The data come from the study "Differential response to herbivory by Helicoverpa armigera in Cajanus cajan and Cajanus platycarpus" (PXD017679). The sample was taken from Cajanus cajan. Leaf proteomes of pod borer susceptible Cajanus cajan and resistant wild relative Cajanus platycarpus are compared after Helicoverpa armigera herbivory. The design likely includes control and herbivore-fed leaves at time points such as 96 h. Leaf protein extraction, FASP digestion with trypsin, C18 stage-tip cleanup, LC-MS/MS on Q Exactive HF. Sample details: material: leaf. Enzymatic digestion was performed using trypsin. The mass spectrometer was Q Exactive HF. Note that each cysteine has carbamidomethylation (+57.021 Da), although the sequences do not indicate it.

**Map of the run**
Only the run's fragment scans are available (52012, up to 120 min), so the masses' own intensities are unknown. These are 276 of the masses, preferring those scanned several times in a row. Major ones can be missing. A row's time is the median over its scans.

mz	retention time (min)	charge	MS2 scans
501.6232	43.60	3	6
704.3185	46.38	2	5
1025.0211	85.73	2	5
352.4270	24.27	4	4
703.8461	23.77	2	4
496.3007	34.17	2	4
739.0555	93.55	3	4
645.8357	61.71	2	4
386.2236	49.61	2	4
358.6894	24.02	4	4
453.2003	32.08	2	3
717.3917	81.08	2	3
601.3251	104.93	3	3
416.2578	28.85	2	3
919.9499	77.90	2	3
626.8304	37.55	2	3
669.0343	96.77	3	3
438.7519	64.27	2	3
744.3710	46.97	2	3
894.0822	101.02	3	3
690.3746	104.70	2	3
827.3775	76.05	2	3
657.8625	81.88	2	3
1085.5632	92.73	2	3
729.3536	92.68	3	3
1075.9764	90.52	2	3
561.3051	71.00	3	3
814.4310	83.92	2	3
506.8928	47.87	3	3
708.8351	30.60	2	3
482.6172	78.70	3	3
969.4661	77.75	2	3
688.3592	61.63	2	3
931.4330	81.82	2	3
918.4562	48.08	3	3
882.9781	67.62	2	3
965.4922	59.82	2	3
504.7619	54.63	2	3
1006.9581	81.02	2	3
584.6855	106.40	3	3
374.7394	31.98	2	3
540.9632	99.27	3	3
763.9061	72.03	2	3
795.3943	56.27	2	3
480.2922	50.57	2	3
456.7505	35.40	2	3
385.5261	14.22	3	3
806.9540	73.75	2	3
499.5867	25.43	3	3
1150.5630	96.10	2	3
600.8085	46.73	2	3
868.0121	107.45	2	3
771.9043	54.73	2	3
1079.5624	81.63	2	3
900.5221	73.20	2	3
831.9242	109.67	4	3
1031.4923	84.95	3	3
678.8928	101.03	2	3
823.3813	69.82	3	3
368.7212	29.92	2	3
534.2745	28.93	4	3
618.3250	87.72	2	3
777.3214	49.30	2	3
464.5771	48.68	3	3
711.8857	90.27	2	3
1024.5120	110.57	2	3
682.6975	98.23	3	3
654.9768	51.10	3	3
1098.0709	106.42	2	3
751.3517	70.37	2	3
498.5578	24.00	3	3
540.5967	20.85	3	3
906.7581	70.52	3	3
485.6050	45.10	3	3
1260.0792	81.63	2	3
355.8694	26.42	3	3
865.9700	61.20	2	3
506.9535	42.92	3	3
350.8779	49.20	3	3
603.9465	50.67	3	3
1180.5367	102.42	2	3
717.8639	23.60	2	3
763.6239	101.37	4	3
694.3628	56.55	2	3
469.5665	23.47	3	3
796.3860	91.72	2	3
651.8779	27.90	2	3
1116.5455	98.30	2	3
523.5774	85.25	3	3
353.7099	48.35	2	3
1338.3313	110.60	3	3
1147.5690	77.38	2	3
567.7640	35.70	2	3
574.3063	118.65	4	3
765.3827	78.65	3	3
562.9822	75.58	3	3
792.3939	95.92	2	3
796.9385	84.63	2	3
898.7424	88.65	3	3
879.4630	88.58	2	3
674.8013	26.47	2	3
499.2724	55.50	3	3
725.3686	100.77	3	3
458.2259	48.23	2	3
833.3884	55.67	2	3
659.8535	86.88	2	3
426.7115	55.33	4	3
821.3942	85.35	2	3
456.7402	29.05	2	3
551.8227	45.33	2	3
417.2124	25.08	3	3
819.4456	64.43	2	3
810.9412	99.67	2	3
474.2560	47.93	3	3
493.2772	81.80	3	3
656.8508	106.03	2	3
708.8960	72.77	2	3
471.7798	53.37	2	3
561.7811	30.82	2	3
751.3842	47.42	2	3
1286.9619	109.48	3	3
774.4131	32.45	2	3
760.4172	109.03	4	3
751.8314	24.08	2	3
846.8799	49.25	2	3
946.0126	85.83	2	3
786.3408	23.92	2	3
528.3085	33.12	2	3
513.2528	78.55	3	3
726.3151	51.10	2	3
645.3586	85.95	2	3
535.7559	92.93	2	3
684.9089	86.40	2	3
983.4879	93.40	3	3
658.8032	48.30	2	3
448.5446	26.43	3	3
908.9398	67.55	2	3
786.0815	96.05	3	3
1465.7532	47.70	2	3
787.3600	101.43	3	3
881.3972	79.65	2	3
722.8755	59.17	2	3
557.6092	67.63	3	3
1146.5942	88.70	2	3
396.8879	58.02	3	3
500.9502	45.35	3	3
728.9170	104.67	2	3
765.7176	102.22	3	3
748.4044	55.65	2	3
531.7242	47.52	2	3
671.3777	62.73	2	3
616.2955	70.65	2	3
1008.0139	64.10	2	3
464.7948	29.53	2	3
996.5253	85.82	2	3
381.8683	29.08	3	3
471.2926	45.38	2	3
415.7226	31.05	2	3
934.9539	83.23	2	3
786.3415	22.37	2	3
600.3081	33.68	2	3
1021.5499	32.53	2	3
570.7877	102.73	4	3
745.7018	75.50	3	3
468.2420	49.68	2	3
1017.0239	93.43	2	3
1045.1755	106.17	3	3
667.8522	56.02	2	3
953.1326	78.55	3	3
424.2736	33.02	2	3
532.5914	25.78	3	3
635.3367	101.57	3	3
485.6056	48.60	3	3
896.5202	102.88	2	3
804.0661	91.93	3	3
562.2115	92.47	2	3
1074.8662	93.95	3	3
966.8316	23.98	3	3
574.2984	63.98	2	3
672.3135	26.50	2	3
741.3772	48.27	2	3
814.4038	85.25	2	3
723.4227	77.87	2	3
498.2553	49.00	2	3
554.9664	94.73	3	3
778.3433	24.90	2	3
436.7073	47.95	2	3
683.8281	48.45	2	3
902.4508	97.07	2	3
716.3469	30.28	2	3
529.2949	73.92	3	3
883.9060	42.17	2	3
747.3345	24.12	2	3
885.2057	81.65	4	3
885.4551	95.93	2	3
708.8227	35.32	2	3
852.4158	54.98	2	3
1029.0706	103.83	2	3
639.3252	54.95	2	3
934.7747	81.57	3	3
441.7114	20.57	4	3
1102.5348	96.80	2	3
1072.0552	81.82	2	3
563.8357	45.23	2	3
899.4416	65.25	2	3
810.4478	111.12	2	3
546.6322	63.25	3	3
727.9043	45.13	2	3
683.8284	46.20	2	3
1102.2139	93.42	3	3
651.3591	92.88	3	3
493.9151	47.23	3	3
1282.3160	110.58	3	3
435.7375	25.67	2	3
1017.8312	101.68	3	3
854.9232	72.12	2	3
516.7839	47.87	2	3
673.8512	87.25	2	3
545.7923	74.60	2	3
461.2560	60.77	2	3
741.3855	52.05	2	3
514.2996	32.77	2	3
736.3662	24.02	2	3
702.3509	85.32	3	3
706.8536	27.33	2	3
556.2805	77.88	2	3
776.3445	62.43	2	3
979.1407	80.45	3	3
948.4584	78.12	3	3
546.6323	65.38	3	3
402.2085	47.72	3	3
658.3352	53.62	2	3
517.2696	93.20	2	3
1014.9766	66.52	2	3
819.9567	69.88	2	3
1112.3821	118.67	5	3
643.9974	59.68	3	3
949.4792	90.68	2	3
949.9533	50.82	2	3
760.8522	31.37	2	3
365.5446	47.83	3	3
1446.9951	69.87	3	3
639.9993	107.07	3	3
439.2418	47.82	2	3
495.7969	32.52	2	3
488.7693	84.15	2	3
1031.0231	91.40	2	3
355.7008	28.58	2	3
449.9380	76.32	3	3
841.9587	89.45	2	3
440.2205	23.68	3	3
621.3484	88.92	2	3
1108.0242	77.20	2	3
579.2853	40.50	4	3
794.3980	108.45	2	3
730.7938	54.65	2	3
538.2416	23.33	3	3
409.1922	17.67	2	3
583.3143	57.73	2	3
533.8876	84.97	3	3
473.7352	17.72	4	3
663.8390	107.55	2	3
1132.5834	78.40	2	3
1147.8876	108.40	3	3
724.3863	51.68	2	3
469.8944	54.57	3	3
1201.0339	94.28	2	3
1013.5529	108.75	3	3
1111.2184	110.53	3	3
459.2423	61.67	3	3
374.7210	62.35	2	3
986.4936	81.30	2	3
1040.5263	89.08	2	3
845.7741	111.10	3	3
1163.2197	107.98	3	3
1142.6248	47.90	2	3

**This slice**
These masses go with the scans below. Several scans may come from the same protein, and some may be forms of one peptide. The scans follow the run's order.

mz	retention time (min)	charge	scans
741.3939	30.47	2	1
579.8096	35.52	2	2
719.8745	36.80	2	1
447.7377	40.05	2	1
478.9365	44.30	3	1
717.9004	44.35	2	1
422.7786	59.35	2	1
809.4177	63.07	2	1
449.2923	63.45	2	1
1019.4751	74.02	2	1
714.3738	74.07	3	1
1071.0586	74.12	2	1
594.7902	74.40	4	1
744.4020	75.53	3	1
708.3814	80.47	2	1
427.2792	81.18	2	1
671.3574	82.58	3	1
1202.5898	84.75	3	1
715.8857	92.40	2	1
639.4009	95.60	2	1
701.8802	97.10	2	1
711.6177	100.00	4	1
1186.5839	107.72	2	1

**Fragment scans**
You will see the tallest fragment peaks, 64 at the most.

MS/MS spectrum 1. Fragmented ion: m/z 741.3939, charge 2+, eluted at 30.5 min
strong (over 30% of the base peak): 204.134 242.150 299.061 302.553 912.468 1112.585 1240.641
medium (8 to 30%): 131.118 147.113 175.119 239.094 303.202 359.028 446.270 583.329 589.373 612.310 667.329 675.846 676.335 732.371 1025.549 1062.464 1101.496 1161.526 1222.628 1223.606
Assigned peaks: 175.119 -> y1, 242.150 -> b2, 446.270 -> y4, 583.329 -> y5, 612.310 -> y11-NH3(2+), 675.846 -> y12-H2O(2+), 676.335 -> y12-NH3(2+), 912.468 -> y8, 1025.549 -> y9, 1112.585 -> y10, 1222.628 -> y11-H2O, 1223.606 -> y11-NH3, 1240.641 -> y11
Candidate: IQQSLSQNHGTIR (prob. 99%)

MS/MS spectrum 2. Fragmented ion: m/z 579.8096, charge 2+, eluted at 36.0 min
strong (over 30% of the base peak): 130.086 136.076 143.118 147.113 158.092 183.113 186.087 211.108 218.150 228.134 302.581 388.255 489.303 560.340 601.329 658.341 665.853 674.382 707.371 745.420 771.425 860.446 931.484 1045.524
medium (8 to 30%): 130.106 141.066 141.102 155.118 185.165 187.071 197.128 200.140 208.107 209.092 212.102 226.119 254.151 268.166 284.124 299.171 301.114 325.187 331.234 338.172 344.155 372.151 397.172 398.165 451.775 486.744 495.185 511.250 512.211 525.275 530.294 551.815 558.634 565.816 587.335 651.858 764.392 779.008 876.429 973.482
Assigned peaks: 130.086 -> y1-NH3, 147.113 -> y1, 158.092 -> internal NA-CO, 186.087 -> internal NA, 187.071 -> internal AD, 200.140 -> a2, 211.108 -> b2-NH3, 218.150 -> y2, 228.134 -> b2, 299.171 -> b3, 301.114 -> internal NAD, 331.234 -> y3, 344.155 -> internal NATG, 372.151 -> internal NADA, 388.255 -> y4, 397.172 -> b4-NH3, 489.303 -> y5, 560.340 -> y6, 674.382 -> y7, 745.420 -> y8, 860.446 -> y9, 931.484 -> y10, 1045.524 -> y11
Candidate: INADANATGIAK (prob. 99%)

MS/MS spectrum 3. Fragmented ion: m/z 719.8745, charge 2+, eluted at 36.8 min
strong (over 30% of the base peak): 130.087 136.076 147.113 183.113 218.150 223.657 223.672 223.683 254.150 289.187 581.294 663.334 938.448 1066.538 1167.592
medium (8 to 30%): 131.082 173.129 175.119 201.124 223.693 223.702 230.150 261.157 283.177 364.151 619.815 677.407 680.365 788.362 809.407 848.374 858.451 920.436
Assigned peaks: 130.087 -> y1-NH3, 136.076 -> Imm-Y, 147.113 -> y1, 173.129 -> a2, 183.113 -> b2-H2O, 201.124 -> b2, 218.150 -> y2, 230.150 -> internal TK, 254.150 -> b3-H2O, 289.187 -> y3, 364.151 -> internal YEA, 581.294 -> y5, 619.815 -> y11(2+), 663.334 -> y12(2+), 680.365 -> y6, 809.407 -> y7, 858.451 -> b8, 920.436 -> y8-H2O, 938.448 -> y8, 1066.538 -> y9, 1167.592 -> y10
Candidate: LSATKEEVYEAAK (prob. 99%)

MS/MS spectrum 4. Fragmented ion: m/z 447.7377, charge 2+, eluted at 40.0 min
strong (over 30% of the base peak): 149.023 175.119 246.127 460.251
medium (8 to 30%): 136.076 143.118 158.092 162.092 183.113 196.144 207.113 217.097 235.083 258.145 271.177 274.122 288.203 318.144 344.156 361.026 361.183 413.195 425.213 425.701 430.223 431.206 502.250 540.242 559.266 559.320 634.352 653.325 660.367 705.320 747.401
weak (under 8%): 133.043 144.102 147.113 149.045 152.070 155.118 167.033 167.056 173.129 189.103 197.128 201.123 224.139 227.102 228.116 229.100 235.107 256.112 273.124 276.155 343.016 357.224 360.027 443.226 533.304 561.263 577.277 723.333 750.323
Assigned peaks: 158.092 -> y1-NH3, 175.119 -> y1, 207.113 -> a2, 217.097 -> b2-H2O, 235.107 -> b2, 318.144 -> b3-H2O, 344.156 -> y3-NH3, 361.183 -> y3, 443.226 -> y4-NH3, 460.251 -> y4, 559.320 -> y5, 660.367 -> y6, 747.401 -> y7
Candidate: FSTVVGER (prob. 99%)

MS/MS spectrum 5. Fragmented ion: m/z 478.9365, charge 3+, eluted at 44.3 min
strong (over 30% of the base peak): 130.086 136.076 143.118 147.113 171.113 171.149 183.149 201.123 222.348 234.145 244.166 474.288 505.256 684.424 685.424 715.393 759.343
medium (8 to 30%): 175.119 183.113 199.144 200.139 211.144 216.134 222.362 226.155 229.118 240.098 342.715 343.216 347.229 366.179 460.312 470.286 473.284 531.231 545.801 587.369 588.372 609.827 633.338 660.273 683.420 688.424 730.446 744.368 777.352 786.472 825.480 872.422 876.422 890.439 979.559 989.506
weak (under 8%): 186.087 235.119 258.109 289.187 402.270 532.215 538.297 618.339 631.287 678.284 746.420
Assigned peaks: 130.086 -> y1-NH3, 147.113 -> y1, 171.149 -> a2, 199.144 -> b2, 216.134 -> y2-H2O, 234.145 -> y2, 347.229 -> y3, 366.179 -> internal HEV, 460.312 -> y4, 545.801 -> y10-NH3(2+), 609.827 -> y11-H2O(2+), 688.424 -> y6, 825.480 -> y7, 876.422 -> b8, 979.559 -> y9
Candidate: VVEQGPHEVLLSK (prob. 99%)

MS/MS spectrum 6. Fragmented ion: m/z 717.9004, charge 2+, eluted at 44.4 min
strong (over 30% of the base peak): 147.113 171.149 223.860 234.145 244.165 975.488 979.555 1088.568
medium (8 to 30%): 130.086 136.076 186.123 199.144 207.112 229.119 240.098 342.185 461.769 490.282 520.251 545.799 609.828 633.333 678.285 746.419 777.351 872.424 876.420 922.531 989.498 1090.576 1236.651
Same neutral mass as scan 5, at another charge and at about the same time. Recurring here: that scan's b2, b8, y1, y2 and y9.
Assigned peaks: 130.086 -> y1-NH3, 147.113 -> y1, 171.149 -> a2, 199.144 -> b2, 229.119 -> internal VE, 234.145 -> y2, 461.769 -> y8(2+), 490.282 -> y9(2+), 545.799 -> y10-NH3(2+), 609.828 -> y11-H2O(2+), 876.420 -> b8, 922.531 -> y8, 975.488 -> b9, 979.555 -> y9, 1088.568 -> b10, 1236.651 -> y11
Candidate: VVEQGPHEVLLSK (prob. 99%)

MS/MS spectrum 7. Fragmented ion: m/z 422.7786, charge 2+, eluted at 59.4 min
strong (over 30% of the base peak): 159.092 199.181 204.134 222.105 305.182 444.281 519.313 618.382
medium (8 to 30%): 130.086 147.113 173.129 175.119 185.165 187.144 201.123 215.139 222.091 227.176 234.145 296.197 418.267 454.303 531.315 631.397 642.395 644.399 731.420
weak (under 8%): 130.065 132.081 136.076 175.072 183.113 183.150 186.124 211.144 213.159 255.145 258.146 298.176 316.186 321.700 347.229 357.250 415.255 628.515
Assigned peaks: 130.086 -> y1-NH3, 147.113 -> y1, 185.165 -> internal LV-CO, 186.124 -> y2-H2O, 187.144 -> internal TI-CO, 199.181 -> a2, 201.123 -> y4-NH3(2+), 204.134 -> y2, 213.159 -> internal LV, 215.139 -> internal TI, 227.176 -> b2, 298.176 -> internal TIT-H2O, 305.182 -> y3, 316.186 -> internal TIT, 415.255 -> internal VTIT, 418.267 -> y4, 519.313 -> y5, 618.382 -> y6
Candidate: LLVTITGK (prob. 99%)

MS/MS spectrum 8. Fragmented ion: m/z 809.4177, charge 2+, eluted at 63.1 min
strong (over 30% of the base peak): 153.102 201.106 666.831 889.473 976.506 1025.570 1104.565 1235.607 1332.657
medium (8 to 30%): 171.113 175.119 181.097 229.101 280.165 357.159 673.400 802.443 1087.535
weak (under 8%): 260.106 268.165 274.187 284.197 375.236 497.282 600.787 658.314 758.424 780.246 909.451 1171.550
Assigned peaks: 175.119 -> y1, 201.106 -> internal PM-CO, 229.101 -> internal PM, 260.106 -> internal MQ, 268.165 -> b3-H2O, 274.187 -> y2, 357.159 -> internal PMQ, 375.236 -> y3, 658.314 -> y12-NH3(2+), 666.831 -> y12(2+), 673.400 -> y6, 802.443 -> y7, 889.473 -> y8, 976.506 -> y9, 1087.535 -> y10-NH3, 1104.565 -> y10, 1235.607 -> y11, 1332.657 -> y12
Candidate: ATIPMQSSENALTVR (prob. 99%)

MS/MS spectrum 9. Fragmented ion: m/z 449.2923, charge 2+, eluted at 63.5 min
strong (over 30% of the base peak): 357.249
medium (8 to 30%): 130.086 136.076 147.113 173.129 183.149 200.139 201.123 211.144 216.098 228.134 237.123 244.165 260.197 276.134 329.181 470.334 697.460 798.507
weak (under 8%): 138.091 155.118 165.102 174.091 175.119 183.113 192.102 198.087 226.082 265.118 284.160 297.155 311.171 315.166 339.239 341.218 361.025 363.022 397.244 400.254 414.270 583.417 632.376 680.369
Assigned peaks: 130.086 -> y1-NH3, 147.113 -> y1, 173.129 -> a2, 183.113 -> b2-H2O, 183.149 -> internal IP-CO, 198.087 -> internal TN-H2O, 200.139 -> internal NI-CO, 201.123 -> b2, 211.144 -> internal IP, 216.098 -> internal TN, 228.134 -> internal NI, 260.197 -> y2, 297.155 -> b3-H2O, 311.171 -> internal TNI-H2O, 315.166 -> b3, 329.181 -> internal TNI, 339.239 -> y3-H2O, 341.218 -> internal NII, 357.249 -> y3, 470.334 -> y4, 583.417 -> y5, 697.460 -> y6, 798.507 -> y7
Candidate: VTNIIPLK (prob. 99%)

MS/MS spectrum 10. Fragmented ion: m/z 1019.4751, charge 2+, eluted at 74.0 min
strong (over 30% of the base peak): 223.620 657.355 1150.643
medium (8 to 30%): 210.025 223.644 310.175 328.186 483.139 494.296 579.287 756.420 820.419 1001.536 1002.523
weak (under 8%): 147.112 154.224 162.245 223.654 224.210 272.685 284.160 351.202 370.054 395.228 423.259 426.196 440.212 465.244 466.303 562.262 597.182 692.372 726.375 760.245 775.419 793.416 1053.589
Assigned peaks: no assignments
Candidate: none found

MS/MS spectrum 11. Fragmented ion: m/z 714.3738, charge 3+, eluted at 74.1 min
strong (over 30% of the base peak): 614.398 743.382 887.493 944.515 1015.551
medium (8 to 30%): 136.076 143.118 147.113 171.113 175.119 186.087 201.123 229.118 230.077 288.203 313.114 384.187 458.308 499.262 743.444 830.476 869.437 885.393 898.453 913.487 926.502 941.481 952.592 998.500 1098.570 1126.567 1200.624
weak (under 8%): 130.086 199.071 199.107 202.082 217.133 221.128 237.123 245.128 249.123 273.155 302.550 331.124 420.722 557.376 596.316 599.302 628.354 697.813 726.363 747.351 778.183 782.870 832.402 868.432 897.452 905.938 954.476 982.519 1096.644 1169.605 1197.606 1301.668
Assigned peaks: 143.118 -> internal GL-CO, 171.113 -> internal GL, 175.119 -> y1, 186.087 -> internal GQ, 199.107 -> internal PT, 201.123 -> a2, 202.082 -> internal GGS, 217.133 -> internal PF-CO, 229.118 -> b2, 245.128 -> internal PF, 288.203 -> y2, 331.124 -> internal GGSE, 384.187 -> internal PTGQ, 420.722 -> b7(2+), 458.308 -> y4, 499.262 -> b4, 557.376 -> y5, 596.316 -> b5, 599.302 -> b11(2+), 614.398 -> y6, 726.363 -> b6-NH3, 743.382 -> b6, 743.444 -> y7, 830.476 -> y8, 887.493 -> y9, 913.487 -> a8, 926.502 -> y10-H2O, 941.481 -> b8, 944.515 -> y10, 998.500 -> b9, 1015.551 -> y11, 1098.570 -> a10, 1126.567 -> b10, 1169.605 -> a11, 1197.606 -> b11, 1200.624 -> y13, 1301.668 -> y14
Candidate: DLNRPFPTGQAGGSEGVGLLR (prob. 99%)

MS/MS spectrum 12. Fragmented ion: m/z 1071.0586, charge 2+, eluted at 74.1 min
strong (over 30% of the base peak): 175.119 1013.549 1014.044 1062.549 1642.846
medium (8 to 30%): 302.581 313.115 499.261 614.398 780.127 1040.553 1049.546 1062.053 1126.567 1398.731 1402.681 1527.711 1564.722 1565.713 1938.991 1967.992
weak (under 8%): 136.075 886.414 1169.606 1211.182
The same neutral mass as scan 11, at another charge and at about the same time. Recurring here: scan 11's b4, b10, y1 and y6.
Assigned peaks: 175.119 -> y1, 499.261 -> b4, 614.398 -> y6, 1013.549 -> y20(2+), 1014.044 -> y20(2+)+i, 1062.053 -> parent-H2O(2+), 1062.549 -> parent-NH3(2+), 1126.567 -> b10, 1398.731 -> y15, 1527.711 -> b15, 1642.846 -> y17
Candidate: DLNRPFPTGQAGGSEGVGLLR (prob. 90%)

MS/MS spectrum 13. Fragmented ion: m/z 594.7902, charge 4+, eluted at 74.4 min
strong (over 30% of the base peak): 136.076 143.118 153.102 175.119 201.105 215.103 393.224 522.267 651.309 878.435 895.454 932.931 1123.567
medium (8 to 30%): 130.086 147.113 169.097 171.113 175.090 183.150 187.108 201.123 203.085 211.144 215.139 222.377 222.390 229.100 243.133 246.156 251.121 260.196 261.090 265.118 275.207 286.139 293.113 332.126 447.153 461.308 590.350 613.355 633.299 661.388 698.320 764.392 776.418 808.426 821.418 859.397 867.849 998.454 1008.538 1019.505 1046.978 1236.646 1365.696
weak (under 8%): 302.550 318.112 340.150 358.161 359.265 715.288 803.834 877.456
Assigned peaks: 130.086 -> y1-NH3, 143.118 -> a2, 147.113 -> y1, 153.102 -> b2-H2O, 171.113 -> b2, 260.196 -> y2, 286.139 -> b3, 633.299 -> b6, 661.388 -> y6, 808.426 -> y7, 877.456 -> y8-H2O, 878.435 -> y8-NH3, 895.454 -> y8
Candidate: LGDSM[Oxidation]LVQFSSGSGVSM[Oxidation]LSSNLK (prob. 90%)
Likely co-fragmented peptide: KLIEEYEGGLEEFAR (3+), giving 175.119 -> y1, 246.156 -> y2, 393.224 -> y3, 522.267 -> y4, 613.355 -> b5, 651.309 -> y5, 764.392 -> y6, 776.418 -> b6, 821.418 -> y7, 1019.505 -> b9

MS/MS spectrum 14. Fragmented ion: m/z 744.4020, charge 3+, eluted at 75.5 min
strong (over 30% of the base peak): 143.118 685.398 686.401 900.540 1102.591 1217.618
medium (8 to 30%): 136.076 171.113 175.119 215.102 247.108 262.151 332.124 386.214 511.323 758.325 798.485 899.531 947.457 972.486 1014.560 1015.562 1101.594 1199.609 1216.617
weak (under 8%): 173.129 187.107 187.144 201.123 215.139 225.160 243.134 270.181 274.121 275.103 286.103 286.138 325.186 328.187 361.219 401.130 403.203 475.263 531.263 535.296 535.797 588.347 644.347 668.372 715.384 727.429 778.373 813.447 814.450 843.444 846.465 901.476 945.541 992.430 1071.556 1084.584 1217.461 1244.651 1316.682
Assigned peaks: no assignments
Candidate: no confident match
Some peaks fit a peptide that may have been co-isolated: GLVDSDTLPLNVSR (2+), giving 171.113 -> b2, 175.119 -> y1, 262.151 -> y2, 270.181 -> b3, 361.219 -> y3, 475.263 -> y4, 588.347 -> y5, 685.398 -> y6, 798.485 -> y7, 899.531 -> y8, 1014.560 -> y9, 1101.594 -> y10, 1216.617 -> y11

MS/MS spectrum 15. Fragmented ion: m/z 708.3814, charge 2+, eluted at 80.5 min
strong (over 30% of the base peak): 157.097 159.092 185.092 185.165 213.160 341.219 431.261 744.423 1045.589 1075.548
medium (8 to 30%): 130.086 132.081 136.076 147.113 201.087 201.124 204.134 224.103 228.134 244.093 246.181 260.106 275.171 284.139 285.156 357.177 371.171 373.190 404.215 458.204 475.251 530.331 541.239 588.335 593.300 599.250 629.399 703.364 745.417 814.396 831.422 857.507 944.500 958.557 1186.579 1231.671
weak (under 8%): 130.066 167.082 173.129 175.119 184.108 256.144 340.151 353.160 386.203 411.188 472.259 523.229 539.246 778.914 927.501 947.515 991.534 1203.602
Assigned peaks: 130.086 -> y1-NH3, 147.113 -> y1, 185.165 -> a2, 204.134 -> y2, 213.160 -> b2, 275.171 -> y3, 341.219 -> b3, 357.177 -> internal LQD, 373.190 -> internal QML, 386.203 -> y4-H2O, 404.215 -> y4, 472.259 -> b4, 475.251 -> y5, 588.335 -> y6, 593.300 -> y11-H2O(2+), 703.364 -> y7, 814.396 -> y8-NH3, 831.422 -> y8, 944.500 -> y9, 1075.548 -> y10, 1186.579 -> y11-NH3, 1203.602 -> y11
Candidate: IVQMLQDIAEAGK (prob. 99%)

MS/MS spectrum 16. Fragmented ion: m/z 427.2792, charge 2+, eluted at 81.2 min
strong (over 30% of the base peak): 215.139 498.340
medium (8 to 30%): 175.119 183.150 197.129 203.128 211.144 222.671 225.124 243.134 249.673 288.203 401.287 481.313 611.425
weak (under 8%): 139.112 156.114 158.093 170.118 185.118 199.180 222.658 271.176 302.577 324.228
Assigned peaks: 158.093 -> y1-NH3, 175.119 -> y1, 183.150 -> internal LP-CO, 211.144 -> internal LP, 215.139 -> a2, 225.124 -> b2-H2O, 243.134 -> b2, 249.673 -> y4(2+), 271.176 -> y2-NH3, 288.203 -> y2, 324.228 -> internal LLP, 401.287 -> y3, 481.313 -> y4-NH3, 498.340 -> y4, 611.425 -> y5
Candidate: ELLPLIR (prob. 95%)

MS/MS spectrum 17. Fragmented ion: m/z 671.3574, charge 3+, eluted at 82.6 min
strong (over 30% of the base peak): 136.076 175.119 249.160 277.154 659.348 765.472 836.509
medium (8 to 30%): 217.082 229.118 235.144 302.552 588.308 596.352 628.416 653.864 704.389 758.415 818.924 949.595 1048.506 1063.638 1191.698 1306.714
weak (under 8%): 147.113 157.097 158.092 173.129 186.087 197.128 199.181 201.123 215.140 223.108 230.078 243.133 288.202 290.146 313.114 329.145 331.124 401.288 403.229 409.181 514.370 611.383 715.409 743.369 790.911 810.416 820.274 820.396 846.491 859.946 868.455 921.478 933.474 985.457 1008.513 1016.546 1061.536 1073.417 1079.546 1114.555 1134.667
Assigned peaks: 136.076 -> Imm-Y, 157.097 -> internal VG, 158.092 -> y1-NH3, 175.119 -> y1, 186.087 -> internal AN, 217.082 -> internal DT, 230.078 -> internal GGD, 249.160 -> a2, 277.154 -> b2, 288.202 -> y2, 329.145 -> internal VGGD, 331.124 -> internal GGDT, 401.288 -> y3, 514.370 -> y4, 596.352 -> y11(2+), 611.383 -> y5-NH3, 628.416 -> y5, 653.864 -> y12(2+), 704.389 -> y13(2+), 765.472 -> y6, 810.416 -> y16-NH3(2+), 818.924 -> y16(2+), 836.509 -> y7, 859.946 -> y17-NH3(2+), 868.455 -> y17(2+), 949.595 -> y8, 1063.638 -> y9, 1134.667 -> y10, 1191.698 -> y11, 1306.714 -> y12
Candidate: LYVGGDTN[Deamidated]GANIAHNLLIR (prob. 99%)

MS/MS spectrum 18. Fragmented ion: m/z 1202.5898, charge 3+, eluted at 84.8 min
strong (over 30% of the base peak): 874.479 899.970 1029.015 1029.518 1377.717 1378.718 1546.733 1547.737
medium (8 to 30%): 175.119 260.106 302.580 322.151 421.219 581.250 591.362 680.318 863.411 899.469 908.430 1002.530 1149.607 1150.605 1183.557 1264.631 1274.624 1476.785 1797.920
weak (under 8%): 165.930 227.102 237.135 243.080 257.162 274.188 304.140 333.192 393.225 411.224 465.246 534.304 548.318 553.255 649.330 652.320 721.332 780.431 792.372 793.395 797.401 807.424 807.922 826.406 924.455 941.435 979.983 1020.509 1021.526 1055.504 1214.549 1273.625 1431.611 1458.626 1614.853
Assigned peaks: no assignments
Candidate: not identified

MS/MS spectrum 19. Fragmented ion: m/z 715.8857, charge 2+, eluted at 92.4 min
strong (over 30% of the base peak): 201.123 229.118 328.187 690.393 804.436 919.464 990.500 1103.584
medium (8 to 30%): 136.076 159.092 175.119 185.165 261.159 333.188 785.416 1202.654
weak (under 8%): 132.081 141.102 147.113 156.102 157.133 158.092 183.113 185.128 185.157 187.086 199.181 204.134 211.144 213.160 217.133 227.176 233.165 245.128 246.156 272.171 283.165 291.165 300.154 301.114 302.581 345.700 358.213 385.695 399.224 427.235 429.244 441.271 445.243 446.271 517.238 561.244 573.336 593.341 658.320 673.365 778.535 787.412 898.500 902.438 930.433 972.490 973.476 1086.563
Assigned peaks: 157.133 -> internal IA-CO, 158.092 -> y1-NH3, 175.119 -> y1, 185.128 -> internal IA, 185.165 -> internal IV-CO, 201.123 -> a2, 213.160 -> internal IV, 217.133 -> internal PF-CO, 229.118 -> b2, 233.165 -> internal FL-CO, 245.128 -> internal PF, 246.156 -> y2, 261.159 -> internal FL, 300.154 -> internal IAD, 301.114 -> internal ADN, 328.187 -> b3, 333.188 -> y3, 345.700 -> y6(2+), 358.213 -> internal PFL, 399.224 -> internal VIAD, 429.244 -> y4-NH3, 441.271 -> b4, 445.243 -> internal PFLS, 446.271 -> y4, 593.341 -> y5, 673.365 -> y6-NH3, 690.393 -> y6, 787.412 -> y7-NH3, 804.436 -> y7, 902.438 -> y8-NH3, 919.464 -> y8, 972.490 -> y9-H2O, 973.476 -> y9-NH3, 990.500 -> y9, 1086.563 -> y10-NH3, 1103.584 -> y10, 1202.654 -> y11
Candidate: DIVIADNPFLSAR (prob. 99%)

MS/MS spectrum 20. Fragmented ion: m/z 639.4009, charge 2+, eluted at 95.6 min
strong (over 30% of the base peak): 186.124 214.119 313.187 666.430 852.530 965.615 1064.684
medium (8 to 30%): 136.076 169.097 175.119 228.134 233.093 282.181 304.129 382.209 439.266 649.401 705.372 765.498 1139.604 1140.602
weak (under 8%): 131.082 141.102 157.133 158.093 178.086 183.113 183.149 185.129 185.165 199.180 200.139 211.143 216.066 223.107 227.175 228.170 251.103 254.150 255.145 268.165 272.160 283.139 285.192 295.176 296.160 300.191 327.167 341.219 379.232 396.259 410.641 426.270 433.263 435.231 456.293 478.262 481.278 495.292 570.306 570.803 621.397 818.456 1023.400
Assigned peaks: 141.102 -> internal PA-CO, 157.133 -> internal AL-CO, 158.093 -> y1-NH3, 169.097 -> internal PA, 175.119 -> y1, 183.149 -> internal PL-CO, 185.129 -> internal AL, 186.124 -> a2, 211.143 -> internal PL, 214.119 -> b2, 282.181 -> internal LPA, 285.192 -> a3, 295.176 -> b3-H2O, 296.160 -> b3-NH3, 300.191 -> internal VIS, 313.187 -> b3, 379.232 -> internal PLPA, 426.270 -> b4, 439.266 -> y4-NH3, 456.293 -> y4, 495.292 -> b5-H2O, 649.401 -> y6-NH3, 666.430 -> y6, 765.498 -> y7, 852.530 -> y8, 965.615 -> y9, 1064.684 -> y10
Candidate: NVVISVPLPALR (prob. 99%)

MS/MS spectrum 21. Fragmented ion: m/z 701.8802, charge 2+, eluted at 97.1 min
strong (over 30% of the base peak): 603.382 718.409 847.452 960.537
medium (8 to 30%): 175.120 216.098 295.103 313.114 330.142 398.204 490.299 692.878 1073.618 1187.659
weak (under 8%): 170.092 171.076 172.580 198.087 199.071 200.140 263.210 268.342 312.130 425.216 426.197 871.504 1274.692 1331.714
Assigned peaks: 175.120 -> y1, 198.087 -> b2-H2O, 199.071 -> b2-NH3, 216.098 -> b2, 312.130 -> b3-H2O, 313.114 -> b3-NH3, 330.142 -> b3, 425.216 -> b4-H2O, 426.197 -> b4-NH3, 490.299 -> y4, 603.382 -> y5, 692.878 -> parent-H2O(2+), 718.409 -> y6, 847.452 -> y7, 960.537 -> y8, 1073.618 -> y9, 1187.659 -> y10, 1274.692 -> y11
Candidate: QSNILEDLTTLR (prob. 99%)

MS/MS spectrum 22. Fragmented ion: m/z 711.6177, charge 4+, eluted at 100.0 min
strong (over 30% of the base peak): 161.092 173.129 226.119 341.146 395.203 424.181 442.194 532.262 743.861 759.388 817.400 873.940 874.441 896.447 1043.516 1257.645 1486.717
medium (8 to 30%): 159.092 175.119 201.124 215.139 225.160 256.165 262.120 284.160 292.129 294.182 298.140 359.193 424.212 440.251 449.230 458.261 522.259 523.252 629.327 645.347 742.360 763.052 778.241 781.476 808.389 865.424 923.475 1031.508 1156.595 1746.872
Assigned peaks: 161.092 -> a2, 173.129 -> internal SI-CO, 175.119 -> y1, 201.124 -> internal SI, 215.139 -> internal TI, 226.119 -> internal PQ, 256.165 -> internal GVV, 262.120 -> internal FN, 284.160 -> b3-H2O, 341.146 -> internal PQD, 359.193 -> b4, 395.203 -> y3, 440.251 -> b5-H2O, 442.194 -> internal PQDT, 458.261 -> b5, 522.259 -> y8(2+), 532.262 -> y4, 629.327 -> y10(2+), 645.347 -> y5, 742.360 -> y6-NH3, 743.861 -> y12(2+), 759.388 -> y6, 763.052 -> y19(3+), 808.389 -> y13-H2O(2+), 817.400 -> y13(2+), 865.424 -> y14-NH3(2+), 873.940 -> y14(2+), 874.441 -> y14(2+)+i, 896.447 -> y7, 923.475 -> y15(2+), 1031.508 -> y17(2+), 1043.516 -> y8, 1156.595 -> y9, 1257.645 -> y10, 1486.717 -> y12, 1746.872 -> y14
Candidate: TSIGVVPQDTVLFNDTIFHNIHYGR (prob. 99%)

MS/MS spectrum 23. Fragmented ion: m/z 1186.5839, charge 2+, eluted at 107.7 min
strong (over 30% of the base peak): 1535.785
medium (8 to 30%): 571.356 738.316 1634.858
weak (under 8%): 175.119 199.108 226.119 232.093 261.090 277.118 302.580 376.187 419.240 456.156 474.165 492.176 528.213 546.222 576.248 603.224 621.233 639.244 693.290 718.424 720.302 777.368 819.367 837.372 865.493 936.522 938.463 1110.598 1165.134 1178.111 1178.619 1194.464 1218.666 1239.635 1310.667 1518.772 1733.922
Assigned peaks: 175.119 -> y1, 226.119 -> internal PQ, 232.093 -> b3, 261.090 -> internal ME, 277.118 -> internal EF, 376.187 -> internal EFV, 474.165 -> b5-H2O, 492.176 -> b5, 571.356 -> y5, 621.233 -> b6-H2O, 639.244 -> b6, 718.424 -> y6, 720.302 -> b7-H2O, 738.316 -> b7, 819.367 -> b8-H2O, 865.493 -> y7, 936.522 -> y8, 1110.598 -> y10, 1239.635 -> y11, 1310.667 -> y12, 1535.785 -> y14, 1634.858 -> y15, 1733.922 -> y16
Candidate: SGSMEFVVPQAESSAFFPISVR (prob. 99%)

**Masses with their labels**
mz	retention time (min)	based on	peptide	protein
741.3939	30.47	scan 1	IQQSLSQNHGTIR	rpoC2
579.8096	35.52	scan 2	INADANATGIAK	Cleavage and polyadenylation specificity factor 160 kDa subunit (A0A151T474)
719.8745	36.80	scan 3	LSATKEEVYEAAK	ABC transporter B family member 25 (A0A151RLN7)
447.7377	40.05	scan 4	FSTVVGER	ABC transporter B family member 25 (A0A151RLN7)
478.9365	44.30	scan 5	VVEQGPHEVLLSK	ABC transporter B family member 25 (A0A151RLN7)
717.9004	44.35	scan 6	VVEQGPHEVLLSK	ABC transporter B family member 25 (A0A151RLN7)
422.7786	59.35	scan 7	LLVTITGK	2-hydroxyisoflavanone dehydratase (A0A151UI13)
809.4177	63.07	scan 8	ATIPMQSSENALTVR	Cleavage and polyadenylation specificity factor 160 kDa subunit (A0A151T474)
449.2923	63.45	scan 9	VTNIIPLK	Coatomer subunit delta (A0A151TMI2)
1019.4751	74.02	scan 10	not assigned	-
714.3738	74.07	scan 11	DLNRPFPTGQAGGSEGVGLLR	Coatomer subunit delta (A0A151TMI2)
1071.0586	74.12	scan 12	DLNRPFPTGQAGGSEGVGLLR	Coatomer subunit delta (A0A151TMI2)
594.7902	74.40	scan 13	LGDSM[Oxidation]LVQFSSGSGVSM[Oxidation]LSSNLK	Cleavage and polyadenylation specificity factor 160 kDa subunit (A0A151T474)
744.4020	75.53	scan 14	not assigned	-
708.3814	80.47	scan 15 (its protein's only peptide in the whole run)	IVQMLQDIAEAGK	ABC transporter G family member 22 (A0A151S3N1) (rests on one peptide)
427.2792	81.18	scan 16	ELLPLIR	2-hydroxyisoflavanone dehydratase (A0A151UI13)
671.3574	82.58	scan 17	LYVGGDTN[Deamidated]GANIAHNLLIR	2-hydroxyisoflavanone dehydratase (A0A151UI13)
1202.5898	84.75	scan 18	not assigned	-
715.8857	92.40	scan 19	DIVIADNPFLSAR	2-hydroxyisoflavanone dehydratase (A0A151UI13)
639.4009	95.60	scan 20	NVVISVPLPALR	Coatomer subunit delta (A0A151TMI2)
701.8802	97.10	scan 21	QSNILEDLTTLR	Coatomer subunit delta (A0A151TMI2)
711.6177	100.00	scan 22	TSIGVVPQDTVLFNDTIFHNIHYGR	ABC transporter B family member 25 (A0A151RLN7)
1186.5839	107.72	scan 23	SGSMEFVVPQAESSAFFPISVR	Coatomer subunit delta (A0A151TMI2)

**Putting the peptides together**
- Scans 2, 8 and 13: 3 peptides of Cleavage and polyadenylation specificity factor 160 kDa subunit (KK1_016360, A0A151T474). These scans cover residues 438-460, 532-543 and 1045-1059 of its 1394 residues.
- Scans 3, 4, 5, 6 and 22: 4 peptides of ABC transporter B family member 25 (KK1_035193, A0A151RLN7). These scans cover residues 417-454, 469-476 and 555-567 of its 593 residues.
- Scans 7, 16, 17 and 19: 4 peptides of 2-hydroxyisoflavanone dehydratase (KK1_013695, A0A151UI13). These scans cover residues 10-16, 47-59, 162-180 and 259-266 of its 323 residues.
- Scans 9, 11, 12, 20, 21 and 23: 5 peptides of Coatomer subunit delta (KK1_021893, A0A151TMI2). These scans cover residues 73-84, 362-382, 424-435, 469-490 and 502-509 of its 530 residues.